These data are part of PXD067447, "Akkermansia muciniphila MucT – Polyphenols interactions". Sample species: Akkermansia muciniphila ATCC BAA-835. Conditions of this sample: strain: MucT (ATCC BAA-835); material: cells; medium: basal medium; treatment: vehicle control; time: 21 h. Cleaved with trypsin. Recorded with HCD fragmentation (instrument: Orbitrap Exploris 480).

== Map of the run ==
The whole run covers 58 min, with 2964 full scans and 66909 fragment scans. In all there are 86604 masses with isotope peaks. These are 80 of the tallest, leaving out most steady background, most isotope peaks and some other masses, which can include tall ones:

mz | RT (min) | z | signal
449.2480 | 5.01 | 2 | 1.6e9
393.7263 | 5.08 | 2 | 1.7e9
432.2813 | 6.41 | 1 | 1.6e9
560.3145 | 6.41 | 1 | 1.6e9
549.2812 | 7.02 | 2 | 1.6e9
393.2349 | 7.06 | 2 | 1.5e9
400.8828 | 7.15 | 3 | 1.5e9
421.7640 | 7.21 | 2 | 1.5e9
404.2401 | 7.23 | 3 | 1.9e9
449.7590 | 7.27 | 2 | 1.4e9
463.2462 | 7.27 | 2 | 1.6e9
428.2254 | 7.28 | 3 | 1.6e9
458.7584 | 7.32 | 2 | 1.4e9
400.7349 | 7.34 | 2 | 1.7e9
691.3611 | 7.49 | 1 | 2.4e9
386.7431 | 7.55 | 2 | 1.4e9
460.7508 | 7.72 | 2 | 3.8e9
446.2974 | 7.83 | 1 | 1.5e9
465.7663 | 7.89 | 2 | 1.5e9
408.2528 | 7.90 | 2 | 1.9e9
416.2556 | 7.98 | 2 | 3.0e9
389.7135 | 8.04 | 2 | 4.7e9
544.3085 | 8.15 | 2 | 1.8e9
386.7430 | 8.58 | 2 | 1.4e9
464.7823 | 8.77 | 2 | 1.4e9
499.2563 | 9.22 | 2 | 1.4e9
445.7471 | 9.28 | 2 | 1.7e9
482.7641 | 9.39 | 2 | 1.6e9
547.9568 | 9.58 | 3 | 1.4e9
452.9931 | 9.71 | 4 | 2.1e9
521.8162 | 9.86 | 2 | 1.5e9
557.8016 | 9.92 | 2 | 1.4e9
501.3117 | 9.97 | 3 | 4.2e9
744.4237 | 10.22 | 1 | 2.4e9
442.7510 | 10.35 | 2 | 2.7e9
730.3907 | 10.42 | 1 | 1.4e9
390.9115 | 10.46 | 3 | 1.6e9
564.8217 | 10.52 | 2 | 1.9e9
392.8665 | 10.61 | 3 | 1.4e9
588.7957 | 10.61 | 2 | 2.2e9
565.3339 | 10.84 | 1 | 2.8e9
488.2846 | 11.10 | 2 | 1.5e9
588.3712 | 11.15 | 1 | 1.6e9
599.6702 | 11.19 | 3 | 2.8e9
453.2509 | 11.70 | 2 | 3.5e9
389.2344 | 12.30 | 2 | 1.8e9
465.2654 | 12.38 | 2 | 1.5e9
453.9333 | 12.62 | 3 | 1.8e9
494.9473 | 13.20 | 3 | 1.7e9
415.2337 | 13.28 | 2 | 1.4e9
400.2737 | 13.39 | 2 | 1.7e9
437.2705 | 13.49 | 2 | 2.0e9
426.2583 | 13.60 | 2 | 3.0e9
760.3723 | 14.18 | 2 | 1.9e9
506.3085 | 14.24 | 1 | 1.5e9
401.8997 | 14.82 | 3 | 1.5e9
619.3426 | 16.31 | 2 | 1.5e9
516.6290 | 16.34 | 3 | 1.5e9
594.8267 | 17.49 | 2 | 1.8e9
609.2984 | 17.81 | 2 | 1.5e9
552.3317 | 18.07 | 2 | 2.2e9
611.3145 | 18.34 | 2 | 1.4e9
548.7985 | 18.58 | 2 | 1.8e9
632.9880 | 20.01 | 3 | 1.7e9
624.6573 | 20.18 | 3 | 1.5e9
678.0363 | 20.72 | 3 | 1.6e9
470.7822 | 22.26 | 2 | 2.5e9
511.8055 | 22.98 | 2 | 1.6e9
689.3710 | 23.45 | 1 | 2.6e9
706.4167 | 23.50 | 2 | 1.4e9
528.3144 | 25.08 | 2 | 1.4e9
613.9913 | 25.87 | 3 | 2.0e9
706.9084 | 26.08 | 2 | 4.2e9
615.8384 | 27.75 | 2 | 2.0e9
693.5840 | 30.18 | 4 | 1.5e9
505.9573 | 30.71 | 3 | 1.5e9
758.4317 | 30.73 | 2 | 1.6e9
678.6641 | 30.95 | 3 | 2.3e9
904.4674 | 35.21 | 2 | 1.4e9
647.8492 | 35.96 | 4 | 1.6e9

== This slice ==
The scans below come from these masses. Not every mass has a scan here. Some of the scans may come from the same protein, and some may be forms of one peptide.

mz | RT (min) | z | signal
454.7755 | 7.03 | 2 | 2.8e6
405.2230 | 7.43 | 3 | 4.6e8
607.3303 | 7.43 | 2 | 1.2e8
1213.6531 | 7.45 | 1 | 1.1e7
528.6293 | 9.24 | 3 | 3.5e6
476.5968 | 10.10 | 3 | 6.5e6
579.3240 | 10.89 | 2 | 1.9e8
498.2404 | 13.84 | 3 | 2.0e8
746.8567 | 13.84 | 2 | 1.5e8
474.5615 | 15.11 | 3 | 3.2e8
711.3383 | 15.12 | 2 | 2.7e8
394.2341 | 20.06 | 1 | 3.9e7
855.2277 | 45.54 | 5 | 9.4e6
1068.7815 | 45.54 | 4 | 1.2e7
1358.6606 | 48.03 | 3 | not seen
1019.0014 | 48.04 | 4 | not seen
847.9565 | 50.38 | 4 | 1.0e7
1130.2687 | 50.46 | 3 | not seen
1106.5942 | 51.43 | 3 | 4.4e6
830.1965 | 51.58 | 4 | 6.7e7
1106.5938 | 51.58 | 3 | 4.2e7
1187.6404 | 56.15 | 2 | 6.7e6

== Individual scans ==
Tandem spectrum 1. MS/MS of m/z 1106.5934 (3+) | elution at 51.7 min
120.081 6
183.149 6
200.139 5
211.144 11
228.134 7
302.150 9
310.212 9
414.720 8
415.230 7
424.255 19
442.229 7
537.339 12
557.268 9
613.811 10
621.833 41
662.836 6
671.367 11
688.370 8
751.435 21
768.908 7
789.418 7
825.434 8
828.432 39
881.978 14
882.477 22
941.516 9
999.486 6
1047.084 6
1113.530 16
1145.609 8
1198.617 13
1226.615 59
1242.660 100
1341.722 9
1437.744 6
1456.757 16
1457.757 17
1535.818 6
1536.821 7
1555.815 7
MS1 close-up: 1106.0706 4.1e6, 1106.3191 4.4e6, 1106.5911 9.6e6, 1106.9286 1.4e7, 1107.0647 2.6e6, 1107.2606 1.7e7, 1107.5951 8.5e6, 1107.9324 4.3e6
Suggested sequence: FIRFCNAFNIPLVNLVDVPGFLPGKNQER
Estimated probability: 0.90
Fragment annotation: {"y7": 828.43, "y7++": 414.72, "y8": 941.52, "y10": 1145.61, "y11": 1242.66, "y11++": 621.83, "y12": 1341.72, "y12++": 671.37, "y13": 1456.76, "y14": 1555.82, "b8": 999.49, "b9": 1113.53, "b9++": 557.27, "b10": 1226.62, "b10++": 613.81, "b13": 1535.82, "b14++": 825.43, "b15++": 881.98, "a10": 1198.62, "internal IP-CO": 183.15, "internal NI-CO": 200.14, "internal IP": 211.14, "internal NI": 228.13, "internal PGF": 302.15, "internal PLV": 310.21, "internal PLVN": 424.26, "internal NLVD": 442.23, "internal PLVNL": 537.34, "imm F": 120.08, "b15++ iso1": 882.48, "y13 iso1": 1457.76, "b13 iso1": 1536.82}

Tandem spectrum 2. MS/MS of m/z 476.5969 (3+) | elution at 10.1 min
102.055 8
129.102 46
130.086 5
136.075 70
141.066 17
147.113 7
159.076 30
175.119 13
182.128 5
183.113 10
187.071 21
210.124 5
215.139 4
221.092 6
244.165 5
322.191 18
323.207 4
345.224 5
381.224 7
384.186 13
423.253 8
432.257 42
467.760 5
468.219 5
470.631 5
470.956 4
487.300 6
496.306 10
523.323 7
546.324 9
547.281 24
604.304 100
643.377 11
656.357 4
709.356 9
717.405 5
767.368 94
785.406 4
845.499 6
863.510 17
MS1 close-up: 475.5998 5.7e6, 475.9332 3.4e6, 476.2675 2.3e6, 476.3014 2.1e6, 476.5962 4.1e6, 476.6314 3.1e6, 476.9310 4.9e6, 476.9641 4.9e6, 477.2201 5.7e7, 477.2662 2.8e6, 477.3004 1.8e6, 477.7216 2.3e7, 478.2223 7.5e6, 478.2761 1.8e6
Suggested sequence: ELKAVEDPAEKAK
Estimated probability: 0.90
Fragment annotation: {"y1": 147.11, "y5": 546.32, "y6": 643.38, "y6++": 322.19, "b7": 785.41, "y1-H2O": 129.10, "y1-NH3": 130.09, "b5-H2O": 523.32, "a1": 102.06, "a2": 215.14}

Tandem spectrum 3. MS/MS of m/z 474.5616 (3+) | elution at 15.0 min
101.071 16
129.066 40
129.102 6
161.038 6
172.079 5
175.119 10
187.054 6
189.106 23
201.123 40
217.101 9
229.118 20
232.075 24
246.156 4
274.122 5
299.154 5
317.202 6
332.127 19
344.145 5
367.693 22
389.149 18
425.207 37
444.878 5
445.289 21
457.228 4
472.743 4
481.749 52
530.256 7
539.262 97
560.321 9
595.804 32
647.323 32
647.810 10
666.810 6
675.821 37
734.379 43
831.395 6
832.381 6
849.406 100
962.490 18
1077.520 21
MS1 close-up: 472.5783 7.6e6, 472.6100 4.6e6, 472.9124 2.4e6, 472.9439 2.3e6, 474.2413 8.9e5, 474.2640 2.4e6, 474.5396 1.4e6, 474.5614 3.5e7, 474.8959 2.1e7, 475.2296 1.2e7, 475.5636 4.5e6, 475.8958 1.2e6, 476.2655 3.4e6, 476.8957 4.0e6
Suggested sequence: AGCLDIDSSDKAAR
Estimated probability: 0.99
Fragment annotation: {"y1": 175.12, "y2": 246.16, "y4": 445.29, "y5": 560.32, "y7": 734.38, "y7++": 367.69, "y8": 849.41, "y8++": 425.21, "y9": 962.49, "y9++": 481.75, "y10": 1077.52, "y10++": 539.26, "y11++": 595.80, "y13++": 675.82, "b2": 129.07, "b3": 232.08, "y8-H2O": 831.40, "y8-NH3": 832.38, "y9-H2O++": 472.74, "y10-H2O++": 530.26, "y13-H2O++": 666.81, "a2": 101.07, "internal GC": 161.04, "internal CL-CO": 189.11, "internal LD-CO": 201.12, "internal CL": 217.10, "internal LD": 229.12, "internal GCL": 274.12, "internal CLD": 332.13, "internal DID": 344.15, "internal GCLD": 389.15, "internal LDID": 457.23}

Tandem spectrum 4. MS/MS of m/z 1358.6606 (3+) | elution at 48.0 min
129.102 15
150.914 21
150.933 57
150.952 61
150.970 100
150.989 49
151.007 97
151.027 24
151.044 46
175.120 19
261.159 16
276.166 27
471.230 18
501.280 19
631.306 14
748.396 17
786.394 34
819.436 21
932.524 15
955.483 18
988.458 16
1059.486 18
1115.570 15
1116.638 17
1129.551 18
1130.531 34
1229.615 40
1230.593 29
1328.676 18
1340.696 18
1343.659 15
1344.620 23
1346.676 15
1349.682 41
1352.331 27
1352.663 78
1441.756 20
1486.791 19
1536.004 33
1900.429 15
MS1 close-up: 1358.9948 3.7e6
Suggested sequence: RQGELLEEYREAFYNPYVAAGMGQITEVINPEETR via the M+1 peak
Estimated probability: 0.25
Alternative assignments: RQGELLEEYREAFYNPYVAAGMGQITEVIN(+0.98)PEETR 0.05; RQGELLEEYREAFYNPYVAAGMGQ(+0.98)ITEVINPEETR 0.05
Fragment annotation for the first candidate: {"y1": 175.12, "y2": 276.17, "y5": 631.31, "b4": 471.23, "b8": 955.48, "b18++": 1129.55, "p-H2O+++": 1352.33, "p-NH3+++": 1352.66}

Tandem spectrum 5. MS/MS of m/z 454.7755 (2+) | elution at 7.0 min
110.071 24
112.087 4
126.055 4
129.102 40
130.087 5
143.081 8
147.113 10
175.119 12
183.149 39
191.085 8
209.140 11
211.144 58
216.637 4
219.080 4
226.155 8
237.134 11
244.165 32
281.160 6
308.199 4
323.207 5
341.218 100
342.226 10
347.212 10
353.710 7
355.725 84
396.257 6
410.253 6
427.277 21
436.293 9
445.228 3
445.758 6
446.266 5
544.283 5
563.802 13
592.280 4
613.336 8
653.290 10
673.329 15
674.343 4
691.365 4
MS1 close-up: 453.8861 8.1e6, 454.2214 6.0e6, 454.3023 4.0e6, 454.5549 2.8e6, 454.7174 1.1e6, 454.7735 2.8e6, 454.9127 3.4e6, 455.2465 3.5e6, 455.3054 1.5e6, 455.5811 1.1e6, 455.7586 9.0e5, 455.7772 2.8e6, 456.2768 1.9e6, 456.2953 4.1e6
Suggested sequence: GGIIRHGAK
Estimated probability: 0.85
Fragment annotation: {"y1": 147.11, "b4": 341.22, "y1-H2O": 129.10, "y1-NH3": 130.09, "b4-H2O": 323.21, "p-NH3++": 446.27, "imm H": 110.07, "imm R-NH3": 112.09}

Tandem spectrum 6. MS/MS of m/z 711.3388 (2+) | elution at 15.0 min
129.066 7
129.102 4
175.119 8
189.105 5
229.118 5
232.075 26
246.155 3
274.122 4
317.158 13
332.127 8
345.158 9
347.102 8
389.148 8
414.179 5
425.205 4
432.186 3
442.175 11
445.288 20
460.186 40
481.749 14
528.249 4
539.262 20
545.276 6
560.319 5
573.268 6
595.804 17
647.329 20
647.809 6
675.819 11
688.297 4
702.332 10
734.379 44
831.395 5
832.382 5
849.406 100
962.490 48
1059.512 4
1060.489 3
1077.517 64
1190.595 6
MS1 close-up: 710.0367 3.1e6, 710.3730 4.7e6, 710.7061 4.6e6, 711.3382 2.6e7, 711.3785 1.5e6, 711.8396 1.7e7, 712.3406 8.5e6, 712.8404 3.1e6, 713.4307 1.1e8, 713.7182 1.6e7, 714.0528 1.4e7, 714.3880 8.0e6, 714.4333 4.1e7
The same neutral mass as scan 3, at another charge and at about the same time. Shared peaks include that scan's y8, y8++, y9, y9++, y10, y10++, y11++ and y13++.
Suggested sequence: AGCLDIDSSDKAAR
Estimated probability: 0.99
Fragment annotation: {"y1": 175.12, "y2": 246.16, "y4": 445.29, "y5": 560.32, "y7": 734.38, "y8": 849.41, "y8++": 425.21, "y9": 962.49, "y9++": 481.75, "y10": 1077.52, "y10++": 539.26, "y11": 1190.60, "y11++": 595.80, "y13++": 675.82, "b2": 129.07, "b3": 232.08, "b4": 345.16, "b5": 460.19, "b6": 573.27, "b7": 688.30, "y8-H2O": 831.40, "y8-NH3": 832.38, "y10-H2O": 1059.51, "y10-NH3": 1060.49, "b5-H2O": 442.18, "a6": 545.28, "p-H2O++": 702.33, "internal LD": 229.12, "internal GCL": 274.12, "internal CLD": 332.13, "internal GCLD": 389.15}

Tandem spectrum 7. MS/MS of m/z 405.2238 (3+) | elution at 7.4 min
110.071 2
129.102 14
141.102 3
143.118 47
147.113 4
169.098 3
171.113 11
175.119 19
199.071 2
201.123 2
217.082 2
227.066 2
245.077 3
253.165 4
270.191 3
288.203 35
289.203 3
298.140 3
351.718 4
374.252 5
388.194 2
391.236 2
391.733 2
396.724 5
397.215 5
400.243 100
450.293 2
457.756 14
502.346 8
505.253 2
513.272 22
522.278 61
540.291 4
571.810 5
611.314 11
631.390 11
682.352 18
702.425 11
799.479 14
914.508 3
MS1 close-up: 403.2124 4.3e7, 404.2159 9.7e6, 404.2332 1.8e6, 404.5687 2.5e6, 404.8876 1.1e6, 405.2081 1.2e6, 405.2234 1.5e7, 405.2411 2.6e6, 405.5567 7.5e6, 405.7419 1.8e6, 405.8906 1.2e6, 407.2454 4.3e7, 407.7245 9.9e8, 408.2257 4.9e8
Suggested sequence: AVEDPAEKAKR
Estimated probability: 0.99
Fragment annotation: {"y1": 175.12, "y3": 374.25, "y4": 502.35, "y5": 631.39, "y6": 702.43, "y6++": 351.72, "y7": 799.48, "y7++": 400.24, "y8": 914.51, "y8++": 457.76, "y9++": 522.28, "y10++": 571.81, "b2": 171.11, "y7-H2O++": 391.24, "y7-NH3++": 391.73, "y9-H2O++": 513.27, "a2": 143.12, "internal PA-CO": 141.10, "internal PA": 169.10, "internal ED-CO": 217.08, "internal ED-H2O": 227.07, "internal ED": 245.08, "internal PAE": 298.14}

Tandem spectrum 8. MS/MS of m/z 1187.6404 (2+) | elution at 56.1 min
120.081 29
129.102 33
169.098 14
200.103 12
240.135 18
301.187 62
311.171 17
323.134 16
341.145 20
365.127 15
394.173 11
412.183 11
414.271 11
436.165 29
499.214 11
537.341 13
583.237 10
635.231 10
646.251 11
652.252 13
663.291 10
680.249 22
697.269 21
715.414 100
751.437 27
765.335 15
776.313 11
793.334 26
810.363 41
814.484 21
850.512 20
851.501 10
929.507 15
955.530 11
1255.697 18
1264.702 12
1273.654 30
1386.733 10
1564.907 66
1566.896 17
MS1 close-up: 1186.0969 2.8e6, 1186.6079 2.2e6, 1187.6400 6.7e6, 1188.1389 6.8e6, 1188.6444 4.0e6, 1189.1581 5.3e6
Suggested sequence: FCNAFNIPLVNLVDVPGFLPGK
Estimated probability: 0.99
Fragment annotation: {"y3": 301.19, "y4": 414.27, "y7": 715.41, "y8": 814.48, "y9": 929.51, "y12": 1255.70, "y15": 1564.91, "b3": 365.13, "b4": 436.17, "b5": 583.24, "b6": 697.27, "b7": 810.36, "y1-H2O": 129.10, "b6-NH3": 680.25, "b7-NH3": 793.33, "internal PLVNL": 537.34, "imm F": 120.08}

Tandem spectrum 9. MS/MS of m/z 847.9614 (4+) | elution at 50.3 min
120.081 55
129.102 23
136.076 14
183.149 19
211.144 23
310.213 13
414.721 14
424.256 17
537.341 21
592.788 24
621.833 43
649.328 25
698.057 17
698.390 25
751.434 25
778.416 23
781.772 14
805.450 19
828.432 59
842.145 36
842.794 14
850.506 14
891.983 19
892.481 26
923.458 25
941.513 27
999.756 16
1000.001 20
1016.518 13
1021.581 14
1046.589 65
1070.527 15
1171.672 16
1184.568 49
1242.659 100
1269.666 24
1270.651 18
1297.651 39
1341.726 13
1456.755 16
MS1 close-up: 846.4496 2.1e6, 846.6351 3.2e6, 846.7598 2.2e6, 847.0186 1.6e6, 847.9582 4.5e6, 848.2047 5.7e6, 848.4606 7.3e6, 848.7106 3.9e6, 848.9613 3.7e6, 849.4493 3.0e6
Suggested sequence: FIRFC(+71.04)NAFNIPLVNLVDVPGFLPGKNQER
Estimated probability: 0.35
Fragment annotation: {"y7": 828.43, "y7++": 414.72, "y8": 941.51, "y11": 1242.66, "y11++": 621.83, "y12": 1341.73, "y13": 1456.76, "y14++": 778.42, "y16++": 891.98, "y19++": 1046.59, "y19+++": 698.06, "b7": 923.46, "b8": 1070.53, "b9": 1184.57, "b9++": 592.79, "b10": 1297.65, "b10++": 649.33, "internal IP-CO": 183.15, "internal IP": 211.14, "internal PLV": 310.21, "internal PLVN": 424.26, "internal PLVNL": 537.34, "imm F": 120.08, "y19+++ iso1": 698.39, "y16++ iso1": 892.48}

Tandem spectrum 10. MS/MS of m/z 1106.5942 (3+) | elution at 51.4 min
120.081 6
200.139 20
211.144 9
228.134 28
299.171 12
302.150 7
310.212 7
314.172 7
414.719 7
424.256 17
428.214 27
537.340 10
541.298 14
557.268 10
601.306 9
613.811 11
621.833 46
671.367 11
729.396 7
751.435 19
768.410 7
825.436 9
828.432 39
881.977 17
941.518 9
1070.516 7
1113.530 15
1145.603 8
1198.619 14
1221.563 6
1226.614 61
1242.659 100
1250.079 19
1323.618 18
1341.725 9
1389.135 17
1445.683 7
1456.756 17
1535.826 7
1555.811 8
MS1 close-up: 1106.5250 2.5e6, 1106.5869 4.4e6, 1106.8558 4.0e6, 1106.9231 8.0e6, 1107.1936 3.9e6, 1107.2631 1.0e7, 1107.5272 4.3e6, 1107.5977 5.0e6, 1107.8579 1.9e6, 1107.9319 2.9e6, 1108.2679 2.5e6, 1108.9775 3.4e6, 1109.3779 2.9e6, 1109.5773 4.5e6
Same precursor as scan 1 and at about the same time. Shared peaks include scan 1's y8, y10, y11, y11++, y12, y12++, y13 and y14.
Suggested sequence: FIRFCNAFNIPLVNLVDVPGFLPGKNQER
Estimated probability: 0.90
Fragment annotation: {"y7": 828.43, "y7++": 414.72, "y8": 941.52, "y10": 1145.60, "y11": 1242.66, "y11++": 621.83, "y12": 1341.73, "y12++": 671.37, "y13": 1456.76, "y14": 1555.81, "b9": 1113.53, "b9++": 557.27, "b10": 1226.61, "b10++": 613.81, "b13": 1535.83, "b13++": 768.41, "b14++": 825.44, "b15++": 881.98, "a10": 1198.62, "internal NI-CO": 200.14, "internal IP": 211.14, "internal NI": 228.13, "internal PGF": 302.15, "internal PLV": 310.21, "internal VDV": 314.17, "internal PLVN": 424.26, "internal PLVNL": 537.34, "imm F": 120.08}

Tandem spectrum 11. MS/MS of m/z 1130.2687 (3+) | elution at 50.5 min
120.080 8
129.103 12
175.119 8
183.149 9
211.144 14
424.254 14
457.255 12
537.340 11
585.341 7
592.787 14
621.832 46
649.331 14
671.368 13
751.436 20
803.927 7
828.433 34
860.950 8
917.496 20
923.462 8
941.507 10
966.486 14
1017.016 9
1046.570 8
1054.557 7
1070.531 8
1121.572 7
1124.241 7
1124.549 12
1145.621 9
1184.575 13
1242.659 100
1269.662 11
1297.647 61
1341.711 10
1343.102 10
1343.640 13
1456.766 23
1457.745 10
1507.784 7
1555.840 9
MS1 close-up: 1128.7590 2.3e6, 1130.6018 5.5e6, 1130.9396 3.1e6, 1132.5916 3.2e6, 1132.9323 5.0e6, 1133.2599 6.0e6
Compared with scan 10, this peptide measures about 71.02 Da heavier. The peaks in common include scan 10's y8, y10, y11, y11++, y12, y12++, y13 and y14. Shifted by that mass, divided by the ion's charge: that scan's b9 to 1184.58, b9++ to 592.79, b10 to 1297.65, b10++ to 649.33, b13++ to 803.93.
Suggested sequence: FIRFC(+71.04)NAFNIPLVNLVDVPGFLPGKNQER
Estimated probability: 0.65
Fragment annotation: {"y1": 175.12, "y7": 828.43, "y8": 941.51, "y10": 1145.62, "y11": 1242.66, "y11++": 621.83, "y12": 1341.71, "y12++": 671.37, "y13": 1456.77, "y14": 1555.84, "y19++": 1046.57, "b7": 923.46, "b8": 1070.53, "b9": 1184.58, "b9++": 592.79, "b10": 1297.65, "b10++": 649.33, "b12": 1507.78, "b13++": 803.93, "b14++": 860.95, "b15++": 917.50, "a10": 1269.66, "internal IP-CO": 183.15, "internal IP": 211.14, "internal PLVN": 424.25, "internal PLVNL": 537.34, "imm F": 120.08}

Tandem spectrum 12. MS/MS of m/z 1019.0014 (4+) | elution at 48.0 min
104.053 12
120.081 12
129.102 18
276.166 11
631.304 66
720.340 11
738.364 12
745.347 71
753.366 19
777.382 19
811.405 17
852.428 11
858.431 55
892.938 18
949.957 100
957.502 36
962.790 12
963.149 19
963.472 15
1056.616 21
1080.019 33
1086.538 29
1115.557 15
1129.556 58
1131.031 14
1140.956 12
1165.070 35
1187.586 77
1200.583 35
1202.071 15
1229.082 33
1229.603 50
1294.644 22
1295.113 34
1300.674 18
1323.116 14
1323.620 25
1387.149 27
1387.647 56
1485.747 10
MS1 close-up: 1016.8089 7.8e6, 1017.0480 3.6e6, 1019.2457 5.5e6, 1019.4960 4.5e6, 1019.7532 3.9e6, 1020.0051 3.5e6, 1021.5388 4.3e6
Suggested sequence: RQGELLEEYREAFYNPYVAAGMGQITEVINPEETR
Estimated probability: 0.99
Fragment annotation: {"y2": 276.17, "y5": 631.30, "y6": 745.35, "y7": 858.43, "y8": 957.50, "y9": 1086.54, "y10": 1187.59, "y11": 1300.67, "y13": 1485.75, "b13++": 811.41, "b14++": 892.94, "b15++": 949.96, "b17++": 1080.02, "b17+++": 720.34, "b18++": 1129.56, "b18+++": 753.37, "b19++": 1165.07, "b20++": 1200.58, "b21++": 1229.08, "b23++": 1323.12, "b24++": 1387.15, "b25+++": 962.79, "imm M": 104.05, "imm F": 120.08, "b23++ iso1": 1323.62, "b24++ iso1": 1387.65}

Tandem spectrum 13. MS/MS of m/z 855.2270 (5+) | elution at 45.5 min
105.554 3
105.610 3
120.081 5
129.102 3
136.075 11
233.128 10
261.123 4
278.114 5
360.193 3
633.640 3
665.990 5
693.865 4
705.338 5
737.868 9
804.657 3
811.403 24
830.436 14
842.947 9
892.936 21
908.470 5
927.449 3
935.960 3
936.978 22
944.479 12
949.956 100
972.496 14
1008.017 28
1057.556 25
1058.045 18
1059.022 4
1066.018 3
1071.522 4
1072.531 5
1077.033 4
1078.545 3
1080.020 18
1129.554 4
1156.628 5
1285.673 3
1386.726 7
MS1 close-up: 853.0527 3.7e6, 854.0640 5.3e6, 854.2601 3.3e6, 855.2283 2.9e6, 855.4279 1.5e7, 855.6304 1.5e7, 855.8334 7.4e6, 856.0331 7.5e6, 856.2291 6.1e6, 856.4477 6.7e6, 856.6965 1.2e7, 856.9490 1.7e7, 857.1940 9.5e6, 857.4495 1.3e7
Against scan 12, this peptide measures about 199.12 Da heavier. Shared peaks include scan 12's b13++, b14++, b15++, b17++ and b18++. Shifted by that mass: scan 12's y5 to 830.44 (y7 here), y6 to 944.48 (y8 here), y7 to 1057.56 (y9 here), y8 to 1156.63 (y10 here), y9 to 1285.67 (y11 here).
Suggested sequence: RQGELLEEYREAFYNPYVAAGMGQITEVINPEETRAK
Estimated probability: 0.90
Fragment annotation: {"y7": 830.44, "y8": 944.48, "y9": 1057.56, "y10": 1156.63, "y11": 1285.67, "y12": 1386.73, "y12++": 693.87, "y15++": 842.95, "y16++": 908.47, "y17++": 936.98, "y18++": 972.50, "y19++": 1008.02, "b12++": 737.87, "b13++": 811.40, "b14++": 892.94, "b15++": 949.96, "b15+++": 633.64, "b16+++": 665.99, "b17++": 1080.02, "b18++": 1129.55, "b28+++": 1072.53, "y1-H2O": 129.10, "y8-NH3": 927.45, "internal PY-CO": 233.13, "internal PY": 261.12, "internal YN": 278.11, "internal PYV": 360.19, "imm F": 120.08, "imm Y": 136.08}

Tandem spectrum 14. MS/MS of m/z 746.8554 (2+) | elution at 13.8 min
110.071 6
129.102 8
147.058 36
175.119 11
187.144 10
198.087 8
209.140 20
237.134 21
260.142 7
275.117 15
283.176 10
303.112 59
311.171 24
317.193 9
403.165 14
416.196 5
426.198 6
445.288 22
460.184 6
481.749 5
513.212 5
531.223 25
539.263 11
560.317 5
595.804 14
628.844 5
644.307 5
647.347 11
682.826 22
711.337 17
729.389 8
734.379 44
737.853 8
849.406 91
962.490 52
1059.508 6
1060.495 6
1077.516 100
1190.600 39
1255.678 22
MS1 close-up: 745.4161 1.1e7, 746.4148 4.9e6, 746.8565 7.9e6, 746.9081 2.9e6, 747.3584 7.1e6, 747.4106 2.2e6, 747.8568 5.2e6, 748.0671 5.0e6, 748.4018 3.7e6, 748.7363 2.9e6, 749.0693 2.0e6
Against scan 6, the neutral mass is about 71.03 Da heavier. Shared peaks include scan 6's y7, y8, y9, y9++, y10, y10++, y11 and y11++. Shifted by that mass: that scan's b3 to 303.11, b4 to 416.20, b5 to 531.22, b6 to 644.31, y2 to 317.19 (y3 here).
Suggested sequence: AGC(+71.04)LDIDSSDKAAR
Estimated probability: 0.90
Fragment annotation: {"y1": 175.12, "y3": 317.19, "y4": 445.29, "y5": 560.32, "y6": 647.35, "y7": 734.38, "y8": 849.41, "y9": 962.49, "y9++": 481.75, "y10": 1077.52, "y10++": 539.26, "y11": 1190.60, "y11++": 595.80, "y12++": 682.83, "y13++": 711.34, "b3": 303.11, "b4": 416.20, "b5": 531.22, "b6": 644.31, "y10-H2O": 1059.51, "y10-NH3": 1060.50, "b5-H2O": 513.21, "a3": 275.12, "p-H2O++": 737.85, "internal C(+71.04)LD": 403.17, "internal GC(+71.04)LD": 460.18}

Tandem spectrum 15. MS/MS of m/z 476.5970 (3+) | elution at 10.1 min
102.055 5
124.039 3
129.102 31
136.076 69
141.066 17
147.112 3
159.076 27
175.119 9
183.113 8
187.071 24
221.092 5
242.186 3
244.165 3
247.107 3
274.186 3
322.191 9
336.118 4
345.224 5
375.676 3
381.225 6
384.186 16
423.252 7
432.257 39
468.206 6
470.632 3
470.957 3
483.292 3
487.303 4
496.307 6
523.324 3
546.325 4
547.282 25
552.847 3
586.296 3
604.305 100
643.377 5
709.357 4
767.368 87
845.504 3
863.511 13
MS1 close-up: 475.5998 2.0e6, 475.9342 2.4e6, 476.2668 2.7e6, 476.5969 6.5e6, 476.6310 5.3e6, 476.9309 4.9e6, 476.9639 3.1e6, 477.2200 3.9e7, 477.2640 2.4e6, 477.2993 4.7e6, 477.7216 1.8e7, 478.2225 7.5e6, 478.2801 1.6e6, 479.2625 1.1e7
Same precursor as scan 2 and at about the same time. Shared peaks include scan 2's y1, y5, y6 and y6++.
Suggested sequence: ELKAVEDPAEKAK
Estimated probability: 0.90
Fragment annotation: {"y1": 147.11, "y5": 546.33, "y6": 643.38, "y6++": 322.19, "y1-H2O": 129.10, "b5-H2O": 523.32, "a1": 102.06}

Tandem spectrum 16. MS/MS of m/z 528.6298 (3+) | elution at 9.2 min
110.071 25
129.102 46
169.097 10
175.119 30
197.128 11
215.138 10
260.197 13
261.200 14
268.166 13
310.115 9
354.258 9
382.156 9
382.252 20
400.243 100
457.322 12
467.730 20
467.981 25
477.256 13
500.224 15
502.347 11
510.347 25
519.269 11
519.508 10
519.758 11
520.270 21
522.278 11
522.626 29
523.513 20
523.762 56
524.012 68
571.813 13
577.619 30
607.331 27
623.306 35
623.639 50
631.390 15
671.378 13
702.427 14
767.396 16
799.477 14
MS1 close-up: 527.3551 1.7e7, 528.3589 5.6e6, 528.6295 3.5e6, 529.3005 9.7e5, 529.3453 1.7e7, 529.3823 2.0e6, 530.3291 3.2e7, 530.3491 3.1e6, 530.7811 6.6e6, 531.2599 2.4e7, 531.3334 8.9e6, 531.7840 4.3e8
Compared with scan 15, this peptide measures about 156.10 Da heavier. Moved by the same mass, divided by the ion's charge: that scan's y5 to 702.43 (y6 here), y6 to 799.48 (y7 here), y6++ to 400.24 (y7++ here).
Suggested sequence: ELKAVEDPAEKAKR
Estimated probability: 0.99
Fragment annotation: {"y1": 175.12, "y4": 502.35, "y5": 631.39, "y6": 702.43, "y7": 799.48, "y7++": 400.24, "y9++": 522.28, "y10++": 571.81, "y11++": 607.33, "y12++": 671.38, "b9++": 477.26, "b7-H2O": 767.40, "a2": 215.14, "p-H2O+++": 522.63}

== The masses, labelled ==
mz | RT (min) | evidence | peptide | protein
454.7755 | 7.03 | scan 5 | GGIIRHGAK | Carboxyl transferase (B2UM96)
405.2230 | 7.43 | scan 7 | AVEDPAEKAKR | Carboxyl transferase (B2UM96)
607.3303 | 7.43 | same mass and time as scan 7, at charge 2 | AVEDPAEKAKR | Carboxyl transferase (B2UM96)
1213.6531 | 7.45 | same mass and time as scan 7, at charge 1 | AVEDPAEKAKR | Carboxyl transferase (B2UM96)
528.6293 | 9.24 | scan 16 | ELKAVEDPAEKAKR | Carboxyl transferase (B2UM96)
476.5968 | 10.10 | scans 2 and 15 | ELKAVEDPAEKAK | Carboxyl transferase (B2UM96)
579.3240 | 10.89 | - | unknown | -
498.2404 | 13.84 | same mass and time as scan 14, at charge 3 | AGC(+71.04)LDIDSSDKAAR | Carboxyl transferase (B2UM96)
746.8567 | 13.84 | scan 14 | AGC(+71.04)LDIDSSDKAAR | Carboxyl transferase (B2UM96)
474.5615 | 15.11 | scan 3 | AGCLDIDSSDKAAR | Carboxyl transferase (B2UM96)
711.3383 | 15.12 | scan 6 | AGCLDIDSSDKAAR | Carboxyl transferase (B2UM96)
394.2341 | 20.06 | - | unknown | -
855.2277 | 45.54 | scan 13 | RQGELLEEYREAFYNPYVAAGMGQITEVINPEETRAK | Carboxyl transferase (B2UM96)
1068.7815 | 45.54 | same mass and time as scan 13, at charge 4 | RQGELLEEYREAFYNPYVAAGMGQITEVINPEETRAK | Carboxyl transferase (B2UM96)
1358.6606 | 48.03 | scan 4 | RQGELLEEYREAFYNPYVAAGMGQITEVINPEETR via the M+1 peak (only a guess) | Carboxyl transferase (B2UM96), if the peptide is right
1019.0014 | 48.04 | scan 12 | RQGELLEEYREAFYNPYVAAGMGQITEVINPEETR | Carboxyl transferase (B2UM96)
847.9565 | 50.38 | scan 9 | FIRFC(+71.04)NAFNIPLVNLVDVPGFLPGKNQER (only a guess) | Carboxyl transferase (B2UM96), if the peptide is right
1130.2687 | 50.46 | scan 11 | FIRFC(+71.04)NAFNIPLVNLVDVPGFLPGKNQER (uncertain) | Carboxyl transferase (B2UM96), if the peptide is right
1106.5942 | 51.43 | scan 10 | FIRFCNAFNIPLVNLVDVPGFLPGKNQER | Carboxyl transferase (B2UM96)
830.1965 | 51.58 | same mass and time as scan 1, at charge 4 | FIRFCNAFNIPLVNLVDVPGFLPGKNQER | Carboxyl transferase (B2UM96)
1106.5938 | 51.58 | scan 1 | FIRFCNAFNIPLVNLVDVPGFLPGKNQER | Carboxyl transferase (B2UM96)
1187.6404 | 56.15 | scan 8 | FCNAFNIPLVNLVDVPGFLPGK | Carboxyl transferase (B2UM96)

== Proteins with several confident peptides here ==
- Scans 1, 2, 3, 5, 6, 7, 8, 10, 12, 13, 14, 15 and 16: 9 peptides of Carboxyl transferase (Amuc_0201, B2UM96). These scans cover residues 334-385 and 447-496 of its 521 residues. Scans 4, 9 and 11 may belong here too.